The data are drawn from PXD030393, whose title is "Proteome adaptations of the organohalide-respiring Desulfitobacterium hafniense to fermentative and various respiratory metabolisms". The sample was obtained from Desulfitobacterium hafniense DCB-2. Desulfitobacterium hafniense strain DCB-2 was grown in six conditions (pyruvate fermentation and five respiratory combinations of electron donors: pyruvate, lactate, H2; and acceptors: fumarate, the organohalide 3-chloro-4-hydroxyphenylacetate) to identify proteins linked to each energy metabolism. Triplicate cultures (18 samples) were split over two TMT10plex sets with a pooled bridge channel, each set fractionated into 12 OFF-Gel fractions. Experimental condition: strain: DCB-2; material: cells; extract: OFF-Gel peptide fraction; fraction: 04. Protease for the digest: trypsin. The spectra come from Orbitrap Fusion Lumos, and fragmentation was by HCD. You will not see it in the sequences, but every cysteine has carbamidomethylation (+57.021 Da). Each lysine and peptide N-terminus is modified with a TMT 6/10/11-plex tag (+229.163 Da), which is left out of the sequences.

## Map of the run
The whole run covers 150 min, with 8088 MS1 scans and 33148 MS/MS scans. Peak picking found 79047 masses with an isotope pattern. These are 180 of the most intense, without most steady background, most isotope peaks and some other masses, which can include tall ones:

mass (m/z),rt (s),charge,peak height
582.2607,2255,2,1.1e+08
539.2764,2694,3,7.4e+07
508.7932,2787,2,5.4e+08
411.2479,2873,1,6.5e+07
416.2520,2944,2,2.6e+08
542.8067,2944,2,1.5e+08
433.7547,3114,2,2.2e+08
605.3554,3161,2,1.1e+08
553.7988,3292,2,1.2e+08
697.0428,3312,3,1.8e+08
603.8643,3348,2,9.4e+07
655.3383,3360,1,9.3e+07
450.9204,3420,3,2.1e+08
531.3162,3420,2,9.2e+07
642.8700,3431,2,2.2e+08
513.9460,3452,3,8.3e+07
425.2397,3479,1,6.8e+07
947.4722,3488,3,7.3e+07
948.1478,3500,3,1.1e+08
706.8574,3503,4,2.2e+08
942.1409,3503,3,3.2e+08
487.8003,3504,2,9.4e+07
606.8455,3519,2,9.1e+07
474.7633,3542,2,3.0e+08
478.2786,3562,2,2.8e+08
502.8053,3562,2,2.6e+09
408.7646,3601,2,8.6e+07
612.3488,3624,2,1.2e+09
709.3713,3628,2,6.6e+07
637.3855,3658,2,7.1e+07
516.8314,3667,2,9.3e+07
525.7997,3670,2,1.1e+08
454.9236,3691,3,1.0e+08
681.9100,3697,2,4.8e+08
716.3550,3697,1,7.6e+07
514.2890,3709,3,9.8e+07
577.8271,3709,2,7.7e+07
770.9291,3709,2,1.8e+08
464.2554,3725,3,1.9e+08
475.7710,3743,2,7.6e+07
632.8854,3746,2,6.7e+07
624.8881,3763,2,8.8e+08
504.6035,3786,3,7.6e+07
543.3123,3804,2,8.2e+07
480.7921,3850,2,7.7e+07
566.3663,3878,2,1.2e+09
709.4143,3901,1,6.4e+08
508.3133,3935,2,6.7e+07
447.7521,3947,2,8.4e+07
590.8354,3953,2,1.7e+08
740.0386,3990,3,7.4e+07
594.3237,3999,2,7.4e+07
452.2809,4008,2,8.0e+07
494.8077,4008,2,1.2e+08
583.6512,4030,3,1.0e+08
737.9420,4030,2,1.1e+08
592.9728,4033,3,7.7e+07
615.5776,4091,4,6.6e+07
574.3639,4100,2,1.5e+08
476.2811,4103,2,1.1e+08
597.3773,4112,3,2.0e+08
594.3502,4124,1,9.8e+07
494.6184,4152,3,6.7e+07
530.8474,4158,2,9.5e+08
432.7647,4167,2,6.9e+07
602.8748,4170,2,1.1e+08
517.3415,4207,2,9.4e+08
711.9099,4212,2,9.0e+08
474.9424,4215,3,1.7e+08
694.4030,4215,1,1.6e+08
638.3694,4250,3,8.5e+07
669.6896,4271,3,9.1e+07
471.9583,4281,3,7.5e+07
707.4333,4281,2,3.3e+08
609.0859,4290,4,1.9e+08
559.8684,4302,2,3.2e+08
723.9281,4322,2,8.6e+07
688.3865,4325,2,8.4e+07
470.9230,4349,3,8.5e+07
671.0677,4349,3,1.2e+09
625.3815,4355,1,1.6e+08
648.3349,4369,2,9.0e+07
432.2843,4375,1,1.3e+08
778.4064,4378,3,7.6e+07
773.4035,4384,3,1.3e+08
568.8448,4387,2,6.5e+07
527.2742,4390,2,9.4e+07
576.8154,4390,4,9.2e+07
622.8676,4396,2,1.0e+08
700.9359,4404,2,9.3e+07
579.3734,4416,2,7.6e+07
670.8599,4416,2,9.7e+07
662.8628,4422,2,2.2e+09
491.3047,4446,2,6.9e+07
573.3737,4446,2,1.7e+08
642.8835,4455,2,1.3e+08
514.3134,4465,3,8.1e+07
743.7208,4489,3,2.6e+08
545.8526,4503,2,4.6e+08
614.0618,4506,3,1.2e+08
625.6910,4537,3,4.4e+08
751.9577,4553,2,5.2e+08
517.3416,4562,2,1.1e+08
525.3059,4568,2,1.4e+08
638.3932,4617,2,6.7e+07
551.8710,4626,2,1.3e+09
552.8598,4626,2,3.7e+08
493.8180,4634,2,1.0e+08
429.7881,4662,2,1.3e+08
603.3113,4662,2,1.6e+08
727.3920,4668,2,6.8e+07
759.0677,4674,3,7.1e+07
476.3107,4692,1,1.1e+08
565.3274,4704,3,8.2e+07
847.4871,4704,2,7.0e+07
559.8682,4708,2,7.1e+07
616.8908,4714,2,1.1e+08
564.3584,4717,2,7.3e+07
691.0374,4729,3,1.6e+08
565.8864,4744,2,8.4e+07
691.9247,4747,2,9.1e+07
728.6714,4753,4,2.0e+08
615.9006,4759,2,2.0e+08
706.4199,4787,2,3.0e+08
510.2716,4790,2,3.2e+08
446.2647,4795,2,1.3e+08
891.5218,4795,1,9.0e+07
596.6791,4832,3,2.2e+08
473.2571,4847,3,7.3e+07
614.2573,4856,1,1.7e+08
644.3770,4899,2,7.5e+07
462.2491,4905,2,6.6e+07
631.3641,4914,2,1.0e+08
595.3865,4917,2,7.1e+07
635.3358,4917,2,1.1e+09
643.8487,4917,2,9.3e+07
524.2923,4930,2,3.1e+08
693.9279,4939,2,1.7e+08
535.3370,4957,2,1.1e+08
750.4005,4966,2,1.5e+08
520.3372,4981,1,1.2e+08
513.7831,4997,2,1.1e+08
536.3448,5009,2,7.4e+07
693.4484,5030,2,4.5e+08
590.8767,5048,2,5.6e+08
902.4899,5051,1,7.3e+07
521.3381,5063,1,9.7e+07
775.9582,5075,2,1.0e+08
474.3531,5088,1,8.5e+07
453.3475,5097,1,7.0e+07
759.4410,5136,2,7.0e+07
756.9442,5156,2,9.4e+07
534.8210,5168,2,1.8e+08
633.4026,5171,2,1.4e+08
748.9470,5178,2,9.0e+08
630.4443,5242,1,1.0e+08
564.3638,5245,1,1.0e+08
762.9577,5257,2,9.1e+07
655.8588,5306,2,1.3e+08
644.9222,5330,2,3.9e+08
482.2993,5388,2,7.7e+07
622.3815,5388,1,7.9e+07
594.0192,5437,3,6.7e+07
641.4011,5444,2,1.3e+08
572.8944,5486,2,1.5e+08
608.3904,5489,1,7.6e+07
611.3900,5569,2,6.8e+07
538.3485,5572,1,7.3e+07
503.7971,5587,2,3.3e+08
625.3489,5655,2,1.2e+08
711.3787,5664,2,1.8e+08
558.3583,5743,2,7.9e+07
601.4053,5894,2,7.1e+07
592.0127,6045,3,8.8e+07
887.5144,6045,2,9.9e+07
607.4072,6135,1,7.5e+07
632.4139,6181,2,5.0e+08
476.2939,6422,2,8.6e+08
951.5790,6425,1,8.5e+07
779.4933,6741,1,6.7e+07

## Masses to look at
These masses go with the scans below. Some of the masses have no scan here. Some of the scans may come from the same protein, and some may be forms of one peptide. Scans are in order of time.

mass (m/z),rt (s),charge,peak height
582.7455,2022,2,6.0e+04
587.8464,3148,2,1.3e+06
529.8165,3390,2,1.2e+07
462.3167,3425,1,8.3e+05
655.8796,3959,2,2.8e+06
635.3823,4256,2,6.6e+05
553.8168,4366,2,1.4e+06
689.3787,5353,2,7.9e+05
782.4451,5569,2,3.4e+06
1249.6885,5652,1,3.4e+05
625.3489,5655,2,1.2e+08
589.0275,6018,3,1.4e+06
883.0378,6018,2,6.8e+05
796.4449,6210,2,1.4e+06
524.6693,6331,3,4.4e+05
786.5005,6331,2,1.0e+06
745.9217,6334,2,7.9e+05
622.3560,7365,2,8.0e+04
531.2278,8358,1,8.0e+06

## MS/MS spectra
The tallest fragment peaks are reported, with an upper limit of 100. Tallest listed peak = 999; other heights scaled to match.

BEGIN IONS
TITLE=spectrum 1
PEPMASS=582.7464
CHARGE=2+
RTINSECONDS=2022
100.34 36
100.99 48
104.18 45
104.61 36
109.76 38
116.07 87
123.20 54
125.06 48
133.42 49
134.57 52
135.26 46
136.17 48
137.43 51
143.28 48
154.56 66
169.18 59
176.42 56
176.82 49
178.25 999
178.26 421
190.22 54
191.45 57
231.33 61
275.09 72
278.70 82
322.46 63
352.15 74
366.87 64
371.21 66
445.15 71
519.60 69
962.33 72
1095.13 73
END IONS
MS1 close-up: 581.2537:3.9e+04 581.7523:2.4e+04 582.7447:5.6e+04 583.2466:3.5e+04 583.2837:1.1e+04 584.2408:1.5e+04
Fragment annotation: no assignments
Peptide: no confident match

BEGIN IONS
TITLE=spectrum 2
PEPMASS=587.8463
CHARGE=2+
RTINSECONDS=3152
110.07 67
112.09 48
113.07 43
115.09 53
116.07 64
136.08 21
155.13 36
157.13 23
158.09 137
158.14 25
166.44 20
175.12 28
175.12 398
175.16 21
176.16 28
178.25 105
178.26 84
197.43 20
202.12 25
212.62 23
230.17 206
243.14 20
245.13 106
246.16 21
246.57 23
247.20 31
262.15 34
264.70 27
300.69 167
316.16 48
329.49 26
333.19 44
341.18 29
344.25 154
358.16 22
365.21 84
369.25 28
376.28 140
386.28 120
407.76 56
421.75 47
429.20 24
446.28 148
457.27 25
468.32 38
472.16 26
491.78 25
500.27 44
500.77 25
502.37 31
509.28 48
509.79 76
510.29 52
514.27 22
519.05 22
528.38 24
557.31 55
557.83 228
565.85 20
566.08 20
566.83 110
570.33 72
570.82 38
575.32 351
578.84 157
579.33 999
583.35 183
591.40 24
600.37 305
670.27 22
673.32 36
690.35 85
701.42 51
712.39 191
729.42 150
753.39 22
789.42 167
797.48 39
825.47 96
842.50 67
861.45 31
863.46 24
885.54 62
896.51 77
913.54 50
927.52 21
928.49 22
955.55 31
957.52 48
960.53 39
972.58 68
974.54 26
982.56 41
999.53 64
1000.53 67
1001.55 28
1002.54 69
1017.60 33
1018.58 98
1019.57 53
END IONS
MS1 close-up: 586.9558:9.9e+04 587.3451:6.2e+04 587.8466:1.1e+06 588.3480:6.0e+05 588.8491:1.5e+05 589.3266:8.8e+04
Fragment annotation: 175.12 y1 +R, 262.15 y2 +S, 333.19 y3 +A, 446.28 y4 +L, 575.32 y5 +E, 690.35 y6 +D, 789.42 y7 +V, 386.28 b1 +R, 600.37 b3 +VD, 729.42 b4 +E, 365.21 b4^2, 842.50 b5 +L, 421.75 b5^2, 913.54 b6 +A, 457.27 b6^2, 158.09 y1-17, 245.13 y2-17, 316.16 y3-17, 557.31 y5-18, 673.32 y6-17, 468.32 b2-17, 583.35 b3-17, 712.39 b4-17, 825.47 b5-17, 896.51 b6-17, 982.56 b7-18, 491.78 b7-18^2, 701.42 a4, 885.54 a6, 578.84 parent-18^2, 579.33 parent-17^2, 243.14 int EL, 358.16 int DEL, 429.20 int DELA, 112.09 R-17 immonium, 230.17 cleaved tag
Peptide: RVDELASR
P(correct): 99%
Source protein: NADH-quinone oxidoreductase subunit C (nuoC, B8FRK5)

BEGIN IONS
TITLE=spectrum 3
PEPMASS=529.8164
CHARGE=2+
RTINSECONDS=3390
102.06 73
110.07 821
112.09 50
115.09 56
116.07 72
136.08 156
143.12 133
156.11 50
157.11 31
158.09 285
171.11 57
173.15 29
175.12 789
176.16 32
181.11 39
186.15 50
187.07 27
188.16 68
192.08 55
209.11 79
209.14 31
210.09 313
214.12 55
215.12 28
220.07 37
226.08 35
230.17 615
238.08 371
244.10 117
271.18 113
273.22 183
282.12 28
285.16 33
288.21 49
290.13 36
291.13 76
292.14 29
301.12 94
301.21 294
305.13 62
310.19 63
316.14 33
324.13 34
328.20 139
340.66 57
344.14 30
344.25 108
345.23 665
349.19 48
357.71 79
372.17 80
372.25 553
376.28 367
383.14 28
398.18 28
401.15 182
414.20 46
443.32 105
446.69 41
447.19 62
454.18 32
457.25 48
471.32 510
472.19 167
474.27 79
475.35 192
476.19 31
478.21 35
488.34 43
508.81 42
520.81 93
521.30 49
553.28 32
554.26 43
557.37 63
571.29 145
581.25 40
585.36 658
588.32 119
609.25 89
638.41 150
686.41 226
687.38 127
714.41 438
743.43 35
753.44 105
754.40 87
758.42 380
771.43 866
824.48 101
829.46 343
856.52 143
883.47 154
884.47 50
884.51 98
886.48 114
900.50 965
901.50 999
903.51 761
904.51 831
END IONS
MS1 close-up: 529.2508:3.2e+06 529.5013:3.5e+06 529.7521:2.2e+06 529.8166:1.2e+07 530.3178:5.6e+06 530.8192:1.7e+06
Fragment annotation: 175.12 y1 +R, 288.21 y2 +L, 345.23 y3 +G, 474.27 y4 +E, 588.32 y5 +N, 687.38 y6 +V, 758.42 y7 +A, 301.21 b1 +A, 372.25 b2 +A, 471.32 b3 +V, 585.36 b4 +N, 714.41 b5 +E, 771.43 b6 +G, 884.51 b7 +L, 157.11 y1-18, 158.09 y1-17, 271.18 y2-17, 328.20 y3-17, 457.25 y4-17, 571.29 y5-17, 754.40 b6-17, 273.22 a1, 344.25 a2, 443.32 a3, 557.37 a4, 686.41 a5, 743.43 a6, 856.52 a7, 520.81 parent-18^2, 521.30 parent-17^2, 285.16 int AVN, 301.12 int NEG, 414.20 int AVNE, 102.06 E immonium, 112.09 R-17 immonium, 230.17 cleaved tag
Peptide: AAVNEGLR
P(correct): 99%
Source protein: Nucleoid-associated protein Dhaf_0051 (Dhaf_0051, B8FY15)

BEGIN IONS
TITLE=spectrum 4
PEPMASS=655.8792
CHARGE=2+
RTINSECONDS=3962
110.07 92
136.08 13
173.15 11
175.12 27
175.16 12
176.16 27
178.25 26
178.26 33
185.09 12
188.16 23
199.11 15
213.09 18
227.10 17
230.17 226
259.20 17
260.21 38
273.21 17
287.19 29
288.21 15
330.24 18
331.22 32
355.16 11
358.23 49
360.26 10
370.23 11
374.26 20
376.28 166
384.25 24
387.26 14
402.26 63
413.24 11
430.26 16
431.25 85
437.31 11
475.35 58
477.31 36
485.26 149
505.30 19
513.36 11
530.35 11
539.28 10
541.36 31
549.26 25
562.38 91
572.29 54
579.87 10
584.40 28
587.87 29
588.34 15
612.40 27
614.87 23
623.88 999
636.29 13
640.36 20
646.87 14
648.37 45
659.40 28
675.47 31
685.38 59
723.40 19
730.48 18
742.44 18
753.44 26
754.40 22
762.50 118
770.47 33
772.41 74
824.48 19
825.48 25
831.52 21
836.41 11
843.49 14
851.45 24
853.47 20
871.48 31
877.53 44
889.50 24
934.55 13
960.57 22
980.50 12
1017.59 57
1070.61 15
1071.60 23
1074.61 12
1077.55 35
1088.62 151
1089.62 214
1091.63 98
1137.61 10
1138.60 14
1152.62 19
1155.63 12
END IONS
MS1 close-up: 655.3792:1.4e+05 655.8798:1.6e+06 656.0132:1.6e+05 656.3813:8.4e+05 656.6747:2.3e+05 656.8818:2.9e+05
Fragment annotation: 376.28 y1 +K, 475.35 y2 +V, 562.38 y3 +S, 675.47 y4 +I, 762.50 y5 +S, 877.53 y6 +D, 287.19 b1 +G, 549.26 b3 +M(ox)D, 636.29 b4 +S, 836.41 b6 +IS, 430.26 y6-18^2, 960.57 y7-64, 370.23 b2-64, 485.26 b3-64, 572.29 b4-64, 685.38 b5-64, 772.41 b6-64, 871.48 b7-64, 259.20 a1, 623.88 parent-64^2, 646.87 parent-18^2, 230.17 cleaved tag
Peptide: GM(ox)DSISVK
P(correct): 90%
Source protein: Large ribosomal subunit protein bL25 (rplY, B8FW28)

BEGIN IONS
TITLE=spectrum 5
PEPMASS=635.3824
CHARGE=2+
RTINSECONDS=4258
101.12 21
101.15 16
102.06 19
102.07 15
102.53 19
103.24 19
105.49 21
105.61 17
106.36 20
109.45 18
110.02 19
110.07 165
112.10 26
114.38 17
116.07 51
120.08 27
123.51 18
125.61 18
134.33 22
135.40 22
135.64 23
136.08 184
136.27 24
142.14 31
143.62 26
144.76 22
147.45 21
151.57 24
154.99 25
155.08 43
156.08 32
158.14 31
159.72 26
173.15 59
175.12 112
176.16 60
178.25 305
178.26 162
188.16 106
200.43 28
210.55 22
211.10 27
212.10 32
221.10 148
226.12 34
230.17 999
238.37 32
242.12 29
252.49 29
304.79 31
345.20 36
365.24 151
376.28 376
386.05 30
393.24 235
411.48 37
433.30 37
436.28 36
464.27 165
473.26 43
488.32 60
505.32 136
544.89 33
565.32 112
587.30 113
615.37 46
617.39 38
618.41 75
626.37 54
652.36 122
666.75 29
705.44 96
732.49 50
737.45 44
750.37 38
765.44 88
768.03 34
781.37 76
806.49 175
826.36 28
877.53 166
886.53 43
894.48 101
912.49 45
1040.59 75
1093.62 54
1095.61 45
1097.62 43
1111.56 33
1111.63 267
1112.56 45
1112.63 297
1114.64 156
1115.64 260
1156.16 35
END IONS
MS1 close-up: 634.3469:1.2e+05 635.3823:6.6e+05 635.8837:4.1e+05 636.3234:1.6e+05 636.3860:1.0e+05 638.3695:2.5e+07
Fragment annotation: 376.28 y1 +K, 505.32 y2 +E, 618.41 y3 +L, 705.44 y4 +S, 806.49 y5 +T, 877.53 y6 +A, 393.24 b1 +Y, 464.27 b2 +A, 565.32 b3 +T, 652.36 b4 +S, 765.44 b5 +L, 894.48 b6 +E, 365.24 a1, 436.28 a2, 737.45 a5, 626.37 parent-18^2, 102.06 E immonium, 136.08 Y immonium, 230.17 cleaved tag
Peptide: YATSLEK
P(correct): 99%
Source protein: Altronate dehydratase (Dhaf_4418, B8FVM1)

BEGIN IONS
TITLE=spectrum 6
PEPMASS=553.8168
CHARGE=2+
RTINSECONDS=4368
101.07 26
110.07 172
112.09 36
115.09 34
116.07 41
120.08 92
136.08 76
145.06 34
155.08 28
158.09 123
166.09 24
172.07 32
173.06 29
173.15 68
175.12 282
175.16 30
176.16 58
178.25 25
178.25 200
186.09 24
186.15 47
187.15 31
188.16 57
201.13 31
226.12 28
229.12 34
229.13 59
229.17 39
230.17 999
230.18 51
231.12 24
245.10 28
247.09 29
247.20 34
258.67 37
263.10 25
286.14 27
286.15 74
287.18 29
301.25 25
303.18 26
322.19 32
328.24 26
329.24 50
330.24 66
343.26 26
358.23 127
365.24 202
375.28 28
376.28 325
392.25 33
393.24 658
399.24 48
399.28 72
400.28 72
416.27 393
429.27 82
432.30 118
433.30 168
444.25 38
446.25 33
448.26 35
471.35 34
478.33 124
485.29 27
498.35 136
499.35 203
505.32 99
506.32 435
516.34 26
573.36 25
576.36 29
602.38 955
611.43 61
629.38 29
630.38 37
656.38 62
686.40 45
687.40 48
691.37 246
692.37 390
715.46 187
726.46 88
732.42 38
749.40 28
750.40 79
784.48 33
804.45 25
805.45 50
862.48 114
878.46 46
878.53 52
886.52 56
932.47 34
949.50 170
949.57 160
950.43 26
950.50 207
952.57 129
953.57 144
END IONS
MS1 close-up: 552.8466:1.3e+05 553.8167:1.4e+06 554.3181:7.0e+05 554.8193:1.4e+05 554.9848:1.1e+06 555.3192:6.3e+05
Fragment annotation: 175.12 y1 +R, 303.18 y3 +GA, 416.27 y4 +L, 749.40 y7 +AFD, 358.23 b1 +Q, 429.27 b2 +A, 691.37 b4 +FD, 804.45 b5 +L, 158.09 y1-17, 229.13 y2-17, 286.15 y3-17, 399.24 y4-17, 330.24 a1, 101.07 Q immonium, 112.09 R-17 immonium, 120.08 F immonium, 230.17 cleaved tag
Peptide: QAFDLGAR
P(correct): 95%
Source protein: NADPH-dependent FMN reductase (Dhaf_1125, B8FZW1)

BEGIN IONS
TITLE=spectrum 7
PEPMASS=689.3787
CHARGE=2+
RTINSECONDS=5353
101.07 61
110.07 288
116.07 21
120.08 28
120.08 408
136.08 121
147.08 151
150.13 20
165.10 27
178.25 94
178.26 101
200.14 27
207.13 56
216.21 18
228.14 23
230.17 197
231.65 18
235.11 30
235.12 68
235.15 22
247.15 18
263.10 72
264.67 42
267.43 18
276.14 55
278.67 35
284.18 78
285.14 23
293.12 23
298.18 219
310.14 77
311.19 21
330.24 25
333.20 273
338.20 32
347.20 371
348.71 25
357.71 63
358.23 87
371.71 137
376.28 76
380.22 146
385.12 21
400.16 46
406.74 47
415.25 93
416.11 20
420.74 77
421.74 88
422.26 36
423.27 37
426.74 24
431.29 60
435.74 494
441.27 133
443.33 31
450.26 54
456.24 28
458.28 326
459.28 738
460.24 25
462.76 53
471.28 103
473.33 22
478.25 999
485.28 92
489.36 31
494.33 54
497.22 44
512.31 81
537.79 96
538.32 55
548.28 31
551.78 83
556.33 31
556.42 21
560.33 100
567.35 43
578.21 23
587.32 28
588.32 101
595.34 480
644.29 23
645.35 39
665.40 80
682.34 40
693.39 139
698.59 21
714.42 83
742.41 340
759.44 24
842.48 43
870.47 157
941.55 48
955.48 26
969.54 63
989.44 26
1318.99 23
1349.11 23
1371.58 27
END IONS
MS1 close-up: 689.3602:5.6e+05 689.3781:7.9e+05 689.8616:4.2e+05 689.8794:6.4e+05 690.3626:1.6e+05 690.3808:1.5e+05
Fragment annotation: 147.08 y1 +Q, 310.14 y2 +Y, 458.28 b2 +LD, 595.34 b3 +H, 742.41 b4 +F, 371.71 b4^2, 870.47 b5 +Q, 435.74 b5^2, 969.54 b6 +V, 485.28 b6^2, 293.12 y2-17, 426.74 b5-18^2, 567.35 a3, 714.42 a4, 842.48 a5, 941.55 a6, 400.16 int DHF, 101.07 Q immonium, 110.07 H immonium, 120.08 F immonium, 136.08 Y immonium, 230.17 cleaved tag
Peptide: LDHFQVVYQ
P(correct): 99%
Source protein: NADH-quinone oxidoreductase subunit C (nuoC, B8FRK5)

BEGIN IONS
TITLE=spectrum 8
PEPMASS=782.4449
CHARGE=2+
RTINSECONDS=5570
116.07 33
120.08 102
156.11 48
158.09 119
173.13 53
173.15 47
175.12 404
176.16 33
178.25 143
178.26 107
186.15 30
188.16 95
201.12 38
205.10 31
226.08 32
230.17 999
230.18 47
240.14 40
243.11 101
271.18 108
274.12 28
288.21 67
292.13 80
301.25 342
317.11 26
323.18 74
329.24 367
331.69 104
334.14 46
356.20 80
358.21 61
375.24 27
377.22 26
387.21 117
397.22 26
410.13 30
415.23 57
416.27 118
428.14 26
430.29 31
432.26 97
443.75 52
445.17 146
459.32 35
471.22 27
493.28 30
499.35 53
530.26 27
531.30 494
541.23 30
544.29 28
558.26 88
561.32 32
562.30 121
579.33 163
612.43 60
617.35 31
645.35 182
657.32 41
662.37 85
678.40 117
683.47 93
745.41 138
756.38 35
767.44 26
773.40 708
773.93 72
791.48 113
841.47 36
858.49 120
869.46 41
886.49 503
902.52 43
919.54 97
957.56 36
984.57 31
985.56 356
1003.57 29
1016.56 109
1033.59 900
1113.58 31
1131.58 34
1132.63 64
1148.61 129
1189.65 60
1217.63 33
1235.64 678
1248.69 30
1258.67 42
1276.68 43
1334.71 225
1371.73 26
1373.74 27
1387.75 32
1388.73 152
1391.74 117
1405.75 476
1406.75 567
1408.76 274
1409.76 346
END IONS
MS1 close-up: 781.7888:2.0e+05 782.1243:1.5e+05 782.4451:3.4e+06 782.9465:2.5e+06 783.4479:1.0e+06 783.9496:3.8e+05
Fragment annotation: 175.12 y1 +R, 288.21 y2 +L, 375.24 y3 +S, 432.26 y4 +G, 579.33 y5 +F, 678.40 y6 +V, 791.48 y7 +L, 919.54 y8 +Q, 1033.59 y9 +N, 1148.61 y10 +D, 1235.64 y11 +S, 329.24 b1 +V, 416.27 b2 +S, 531.30 b3 +D, 645.35 b4 +N, 773.40 b5 +Q, 886.49 b6 +L, 985.56 b7 +V, 1132.63 b8 +F, 1189.65 b9 +G, 1276.68 b10 +S, 158.09 y1-17, 271.18 y2-17, 358.21 y3-17, 415.23 y4-17, 561.32 y5-18, 562.30 y5-17, 902.52 y8-17, 1016.56 y9-17, 1131.58 y10-17, 1217.63 y11-18, 756.38 b5-17, 869.46 b6-17, 1258.67 b10-18, 301.25 a1, 617.35 a4, 745.41 a5, 858.49 a6, 957.56 a7, 1248.69 a10, 773.93 parent-17^2, 173.13 int SL-28, 201.12 int SL, 205.10 int FG, 243.11 int NQ, 274.12 int FGS-18, 292.13 int FGS, 317.11 int SDN, 356.20 int NQL, 445.17 int SDNQ, 471.22 int DNQL, 120.08 F immonium, 230.17 cleaved tag
Peptide: VSDNQLVFGSLR
P(correct): 99%
Source protein: Uncharacterized protein (Dhaf_3710, B8FRG6)

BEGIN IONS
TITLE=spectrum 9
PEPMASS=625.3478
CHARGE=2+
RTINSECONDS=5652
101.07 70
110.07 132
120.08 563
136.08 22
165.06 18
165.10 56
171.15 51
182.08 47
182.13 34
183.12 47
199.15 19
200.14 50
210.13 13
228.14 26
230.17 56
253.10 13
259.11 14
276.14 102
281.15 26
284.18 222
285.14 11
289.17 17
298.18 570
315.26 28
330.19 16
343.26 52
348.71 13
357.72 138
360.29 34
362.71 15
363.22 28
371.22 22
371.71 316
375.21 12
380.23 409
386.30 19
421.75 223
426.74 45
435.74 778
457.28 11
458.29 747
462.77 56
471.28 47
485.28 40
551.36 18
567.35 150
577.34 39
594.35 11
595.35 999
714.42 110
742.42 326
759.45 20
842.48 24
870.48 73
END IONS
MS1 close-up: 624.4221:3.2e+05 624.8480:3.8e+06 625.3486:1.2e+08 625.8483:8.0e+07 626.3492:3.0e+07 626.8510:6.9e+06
Against scan 7, this peptide measures about 128.06 Da lighter. Shared peaks include that scan's b2, b3, b4, b4^2, b5, b5^2 and b6^2. Shifted by that mass: that scan's y2 to 182.08 (y1 here).
Fragment annotation: 182.08 y1 +Y, 281.15 y2 +V, 380.23 y3 +V, 343.26 b1 +L, 458.29 b2 +D, 595.35 b3 +H, 742.42 b4 +F, 371.71 b4^2, 870.48 b5 +Q, 435.74 b5^2, 485.28 b6^2 +V, 577.34 b3-18, 362.71 b4-18^2, 426.74 b5-18^2, 315.26 a1, 567.35 a3, 714.42 a4, 842.48 a5, 171.15 int VV-28, 199.15 int VV, 200.14 int QV-28, 228.14 int QV, 253.10 int DH, 276.14 int FQ, 285.14 int HF, 375.21 int FQV, 101.07 Q immonium, 110.07 H immonium, 120.08 F immonium, 136.08 Y immonium, 230.17 cleaved tag
Peptide: LDHFQVVY
P(correct): 99%
Source protein: NADH-quinone oxidoreductase subunit C (nuoC, B8FRK5)

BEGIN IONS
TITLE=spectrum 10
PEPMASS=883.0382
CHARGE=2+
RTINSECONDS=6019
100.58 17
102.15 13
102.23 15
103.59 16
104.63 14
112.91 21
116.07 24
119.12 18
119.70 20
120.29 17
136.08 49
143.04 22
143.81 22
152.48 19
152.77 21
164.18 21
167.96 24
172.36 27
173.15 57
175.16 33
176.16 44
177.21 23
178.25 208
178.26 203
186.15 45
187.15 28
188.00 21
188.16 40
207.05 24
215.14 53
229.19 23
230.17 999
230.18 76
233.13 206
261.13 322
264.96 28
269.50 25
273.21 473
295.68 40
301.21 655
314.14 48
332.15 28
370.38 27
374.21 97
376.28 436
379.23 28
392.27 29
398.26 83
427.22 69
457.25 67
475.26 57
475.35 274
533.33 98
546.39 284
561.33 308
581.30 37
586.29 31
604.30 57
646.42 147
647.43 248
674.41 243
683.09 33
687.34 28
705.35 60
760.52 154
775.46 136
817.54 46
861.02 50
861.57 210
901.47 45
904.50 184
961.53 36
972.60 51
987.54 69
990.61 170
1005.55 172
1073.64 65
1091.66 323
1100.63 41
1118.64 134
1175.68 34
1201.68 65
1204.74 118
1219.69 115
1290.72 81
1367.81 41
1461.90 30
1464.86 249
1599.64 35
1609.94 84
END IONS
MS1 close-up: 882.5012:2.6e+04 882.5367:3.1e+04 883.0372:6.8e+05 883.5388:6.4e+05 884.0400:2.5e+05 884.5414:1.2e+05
Fragment annotation: 376.28 y1 +K, 475.35 y2 +V, 546.39 y3 +A, 647.43 y4 +T, 760.52 y5 +L, 861.57 y6 +T, 990.61 y7 +E, 1091.66 y8 +T, 1204.74 y9 +I, 1367.81 y10 +Y, 1464.86 y11 +P, 301.21 b1 +A, 398.26 b2 +P, 561.33 b3 +Y, 674.41 b4 +I, 775.46 b5 +T, 904.50 b6 +E, 1005.55 b7 +T, 1118.64 b8 +L, 1219.69 b9 +T, 1290.72 b10 +A, 972.60 y7-18, 1073.64 y8-18, 987.54 b7-18, 1100.63 b8-18, 1201.68 b9-18, 273.21 a1, 533.33 a3, 646.42 a4, 187.15 int IT-28, 215.14 int IT, 233.13 int PY-28, 261.13 int PY, 314.14 int TET-18, 332.15 int TET, 374.21 int PYI, 475.26 int PYIT, 604.30 int PYITE, 705.35 int PYITET, 136.08 Y immonium, 230.17 cleaved tag
Peptide: APYITETLTAVK
P(correct): 99%
Source protein: NADH-quinone oxidoreductase subunit C (nuoC, B8FRK5)

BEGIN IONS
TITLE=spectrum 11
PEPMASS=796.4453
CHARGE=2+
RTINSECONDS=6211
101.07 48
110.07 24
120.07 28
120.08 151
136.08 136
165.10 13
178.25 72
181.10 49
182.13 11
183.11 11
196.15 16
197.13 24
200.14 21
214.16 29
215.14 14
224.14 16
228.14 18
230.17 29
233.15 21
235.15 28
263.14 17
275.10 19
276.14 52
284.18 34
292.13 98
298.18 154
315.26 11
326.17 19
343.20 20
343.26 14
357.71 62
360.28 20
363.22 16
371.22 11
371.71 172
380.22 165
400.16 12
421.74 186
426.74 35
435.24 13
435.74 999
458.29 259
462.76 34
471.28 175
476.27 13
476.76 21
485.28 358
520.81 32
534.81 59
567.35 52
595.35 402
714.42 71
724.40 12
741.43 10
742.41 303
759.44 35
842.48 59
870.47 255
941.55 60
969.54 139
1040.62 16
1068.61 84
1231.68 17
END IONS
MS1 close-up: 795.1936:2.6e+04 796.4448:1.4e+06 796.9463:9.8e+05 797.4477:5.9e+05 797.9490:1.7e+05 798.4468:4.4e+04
Against scan 7, this peptide measures about 214.13 Da heavier. Recurring here: scan 7's b2, b3, b4, b5, b5^2, b6 and b6^2.
Fragment annotation: 120.07 y1 +T, 233.15 y2 +L, 343.26 b1 +L, 458.29 b2 +D, 595.35 b3 +H, 742.41 b4 +F, 870.47 b5 +Q, 435.74 b5^2, 969.54 b6 +V, 485.28 b6^2, 1068.61 b7 +V, 534.81 b7^2, 1231.68 b8 +Y, 215.14 y2-18, 343.20 y3-18, 724.40 b4-18, 426.74 b5-18^2, 476.27 b6-18^2, 476.76 b6-17^2, 315.26 a1, 567.35 a3, 714.42 a4, 842.48 a5, 941.55 a6, 1040.62 a7, 200.14 int QV-28, 228.14 int QV, 235.15 int VY-28, 263.14 int VY, 276.14 int FQ, 292.13 int YQ, 400.16 int DHF, 101.07 Q immonium, 110.07 H immonium, 120.08 F immonium, 136.08 Y immonium, 230.17 cleaved tag
Peptide: LDHFQVVYQLT
P(correct): 99%
Source protein: NADH-quinone oxidoreductase subunit C (nuoC, B8FRK5)

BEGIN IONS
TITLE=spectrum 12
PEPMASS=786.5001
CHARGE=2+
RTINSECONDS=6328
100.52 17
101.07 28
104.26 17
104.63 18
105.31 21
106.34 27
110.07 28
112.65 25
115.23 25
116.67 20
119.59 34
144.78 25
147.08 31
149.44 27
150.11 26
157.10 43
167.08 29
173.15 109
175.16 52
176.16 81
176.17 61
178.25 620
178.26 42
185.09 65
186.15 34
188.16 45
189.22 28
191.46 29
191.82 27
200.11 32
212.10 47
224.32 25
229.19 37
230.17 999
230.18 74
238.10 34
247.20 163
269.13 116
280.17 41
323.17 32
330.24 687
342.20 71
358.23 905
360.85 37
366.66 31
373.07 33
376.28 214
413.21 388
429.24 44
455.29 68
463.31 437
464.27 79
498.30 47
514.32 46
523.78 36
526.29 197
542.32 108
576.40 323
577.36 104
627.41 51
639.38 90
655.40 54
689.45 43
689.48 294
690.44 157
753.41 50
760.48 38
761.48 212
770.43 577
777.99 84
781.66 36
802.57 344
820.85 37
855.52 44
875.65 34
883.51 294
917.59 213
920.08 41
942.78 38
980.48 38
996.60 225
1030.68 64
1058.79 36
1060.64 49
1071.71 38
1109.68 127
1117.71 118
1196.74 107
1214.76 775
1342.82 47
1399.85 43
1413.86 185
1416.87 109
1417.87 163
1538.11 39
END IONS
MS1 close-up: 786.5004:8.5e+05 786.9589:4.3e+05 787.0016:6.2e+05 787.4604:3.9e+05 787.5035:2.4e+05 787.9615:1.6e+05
Fragment annotation: 376.28 y1 +K, 463.31 y2 +S, 576.40 y3 +L, 689.48 y4 +L, 802.57 y5 +I, 917.59 y6 +D, 1030.68 y7 +L, 1117.71 y8 +S, 1214.76 y9 +P, 358.23 b1 +Q, 455.29 b2 +P, 542.32 b3 +S, 655.40 b4 +L, 770.43 b5 +D, 883.51 b6 +I, 996.60 b7 +L, 1109.68 b8 +L, 753.41 b5-17, 330.24 a1, 514.32 a3, 627.41 a4, 855.52 a6, 777.99 parent-17^2, 157.10 int PS-28, 167.08 int PS-18, 185.09 int PS, 342.20 int LDI, 413.21 int PSLD, 429.24 int SLDI, 526.29 int PSLDI, 639.38 int PSLDIL, 101.07 Q immonium, 230.17 cleaved tag
Peptide: QPSLDILLSK
P(correct): 99%
Source protein: DNA-directed RNA polymerase subunit omega (rpoZ, B8FSC1)

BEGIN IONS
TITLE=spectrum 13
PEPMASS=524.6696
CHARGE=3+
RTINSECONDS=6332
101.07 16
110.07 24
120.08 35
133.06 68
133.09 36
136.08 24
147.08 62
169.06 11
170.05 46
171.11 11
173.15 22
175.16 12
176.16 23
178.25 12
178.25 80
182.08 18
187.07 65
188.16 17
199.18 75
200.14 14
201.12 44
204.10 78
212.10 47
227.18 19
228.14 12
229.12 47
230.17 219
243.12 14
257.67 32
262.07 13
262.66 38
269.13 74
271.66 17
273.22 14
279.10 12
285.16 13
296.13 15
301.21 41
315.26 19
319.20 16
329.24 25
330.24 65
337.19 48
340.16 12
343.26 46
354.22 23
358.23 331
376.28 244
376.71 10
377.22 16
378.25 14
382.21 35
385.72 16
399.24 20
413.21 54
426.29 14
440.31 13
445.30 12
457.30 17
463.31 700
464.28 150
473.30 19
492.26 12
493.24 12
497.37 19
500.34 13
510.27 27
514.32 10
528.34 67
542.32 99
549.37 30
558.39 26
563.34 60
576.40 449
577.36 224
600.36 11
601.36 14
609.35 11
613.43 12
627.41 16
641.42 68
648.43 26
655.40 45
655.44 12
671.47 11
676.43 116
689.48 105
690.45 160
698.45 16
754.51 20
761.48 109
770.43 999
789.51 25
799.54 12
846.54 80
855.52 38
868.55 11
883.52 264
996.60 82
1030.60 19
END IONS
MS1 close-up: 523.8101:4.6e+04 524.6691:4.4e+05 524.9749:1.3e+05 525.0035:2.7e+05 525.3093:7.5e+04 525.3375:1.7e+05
The same neutral mass as scan 12, in a different charge state and at about the same time. Shared peaks include that scan's b4, b5, b6, b7, y1, y2, y3 and y4.
Fragment annotation: 376.28 y1 +K, 463.31 y2 +S, 576.40 y3 +L, 689.48 y4 +L, 358.23 b1 +Q, 542.32 b3 +PS, 655.40 b4 +L, 770.43 b5 +D, 883.52 b6 +I, 996.60 b7 +L, 445.30 y2-18, 558.39 y3-18, 671.47 y4-18, 330.24 a1, 514.32 a3, 627.41 a4, 855.52 a6, 199.18 int IL-28, 201.12 int SL, 227.18 int IL, 229.12 int LD, 413.21 int PSLD, 101.07 Q immonium, 230.17 cleaved tag
Peptide: QPSLDILLSK
P(correct): 99%
Source protein: DNA-directed RNA polymerase subunit omega (rpoZ, B8FSC1)

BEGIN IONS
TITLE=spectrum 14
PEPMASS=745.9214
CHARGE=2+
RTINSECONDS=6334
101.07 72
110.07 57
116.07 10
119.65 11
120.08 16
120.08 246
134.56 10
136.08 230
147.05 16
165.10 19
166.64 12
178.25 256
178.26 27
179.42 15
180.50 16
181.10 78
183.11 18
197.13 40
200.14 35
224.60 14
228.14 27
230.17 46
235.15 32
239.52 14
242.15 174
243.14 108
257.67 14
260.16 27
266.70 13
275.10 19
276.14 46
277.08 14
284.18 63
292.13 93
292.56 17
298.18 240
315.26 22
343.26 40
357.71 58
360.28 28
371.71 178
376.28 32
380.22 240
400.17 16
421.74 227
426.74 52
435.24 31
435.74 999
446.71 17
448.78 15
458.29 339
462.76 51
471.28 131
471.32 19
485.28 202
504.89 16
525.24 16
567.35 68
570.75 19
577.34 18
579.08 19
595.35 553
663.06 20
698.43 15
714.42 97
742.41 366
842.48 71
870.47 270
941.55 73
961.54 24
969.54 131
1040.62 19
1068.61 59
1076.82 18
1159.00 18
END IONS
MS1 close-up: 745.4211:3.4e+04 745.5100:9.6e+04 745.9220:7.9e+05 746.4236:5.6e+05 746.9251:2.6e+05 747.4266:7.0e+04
Relative to scan 11, the neutral mass is about 101.05 Da lighter. Recurring here: that scan's b2, b3, b4, b5, b5^2, b6, b6^2 and b7.
Fragment annotation: 260.16 y2 +QL, 343.26 b1 +L, 458.29 b2 +D, 595.35 b3 +H, 742.41 b4 +F, 870.47 b5 +Q, 435.74 b5^2, 969.54 b6 +V, 485.28 b6^2, 1068.61 b7 +V, 242.15 y2-18, 243.14 y2-17, 577.34 b3-18, 426.74 b5-18^2, 315.26 a1, 567.35 a3, 714.42 a4, 842.48 a5, 941.55 a6, 1040.62 a7, 200.14 int QV-28, 228.14 int QV, 276.14 int FQ, 292.13 int YQ, 400.17 int DHF, 101.07 Q immonium, 110.07 H immonium, 120.08 F immonium, 136.08 Y immonium, 230.17 cleaved tag
Peptide: LDHFQVVYQL
P(correct): 99%
Source protein: NADH-quinone oxidoreductase subunit C (nuoC, B8FRK5)

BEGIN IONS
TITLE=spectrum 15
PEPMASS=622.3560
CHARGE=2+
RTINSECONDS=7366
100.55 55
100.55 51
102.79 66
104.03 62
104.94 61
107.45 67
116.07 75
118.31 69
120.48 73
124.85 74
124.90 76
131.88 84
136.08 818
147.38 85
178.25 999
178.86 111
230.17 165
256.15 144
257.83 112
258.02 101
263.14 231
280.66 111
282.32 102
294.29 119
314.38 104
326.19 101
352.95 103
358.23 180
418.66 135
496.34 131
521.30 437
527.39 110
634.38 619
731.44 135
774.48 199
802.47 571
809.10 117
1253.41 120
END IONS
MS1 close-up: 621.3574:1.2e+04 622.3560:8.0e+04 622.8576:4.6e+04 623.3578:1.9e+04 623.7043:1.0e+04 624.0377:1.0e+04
Fragment annotation: 358.23 b1 +Q, 521.30 b2 +Y, 634.38 b3 +L, 731.44 b4 +P, 802.47 b5 +A, 774.48 a5, 136.08 Y immonium, 230.17 cleaved tag
Peptide: QYLPALYF
P(correct): 95%
Source protein: DEAD/DEAH box helicase domain protein (Dhaf_3073, B8G035)

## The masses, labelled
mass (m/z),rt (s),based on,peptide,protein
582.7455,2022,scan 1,unknown,-
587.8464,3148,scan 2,RVDELASR,nuoC
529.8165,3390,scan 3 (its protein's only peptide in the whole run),AAVNEGLR,Nucleoid-associated protein Dhaf_0051 (B8FY15) (rests on one peptide)
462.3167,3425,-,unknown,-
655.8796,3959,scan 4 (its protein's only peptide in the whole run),GM(ox)DSISVK,rplY (rests on one peptide)
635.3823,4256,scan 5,YATSLEK,Altronate dehydratase (B8FVM1)
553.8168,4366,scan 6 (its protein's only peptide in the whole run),QAFDLGAR,NADPH-dependent FMN reductase (B8FZW1) (rests on one peptide)
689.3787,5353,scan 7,LDHFQVVYQ,nuoC
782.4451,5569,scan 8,VSDNQLVFGSLR,Uncharacterized protein (B8FRG6)
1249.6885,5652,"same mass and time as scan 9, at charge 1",LDHFQVVY,nuoC
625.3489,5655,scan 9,LDHFQVVY,nuoC
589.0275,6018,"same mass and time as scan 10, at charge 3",APYITETLTAVK,nuoC
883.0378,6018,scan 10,APYITETLTAVK,nuoC
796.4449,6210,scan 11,LDHFQVVYQLT,nuoC
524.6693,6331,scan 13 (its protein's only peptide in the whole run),QPSLDILLSK,rpoZ (rests on one peptide)
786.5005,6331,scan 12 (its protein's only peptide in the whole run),QPSLDILLSK,rpoZ (rests on one peptide)
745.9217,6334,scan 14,LDHFQVVYQL,nuoC
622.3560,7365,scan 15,QYLPALYF,DEAD/DEAH box helicase domain protein (B8G035)
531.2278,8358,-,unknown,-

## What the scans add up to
- Scans 2, 7, 9, 10, 11 and 14: 6 peptides of NADH-quinone oxidoreductase subunit C (nuoC, B8FRK5). These scans cover residues 10-17, 35-46 and 65-75 of its 163 residues.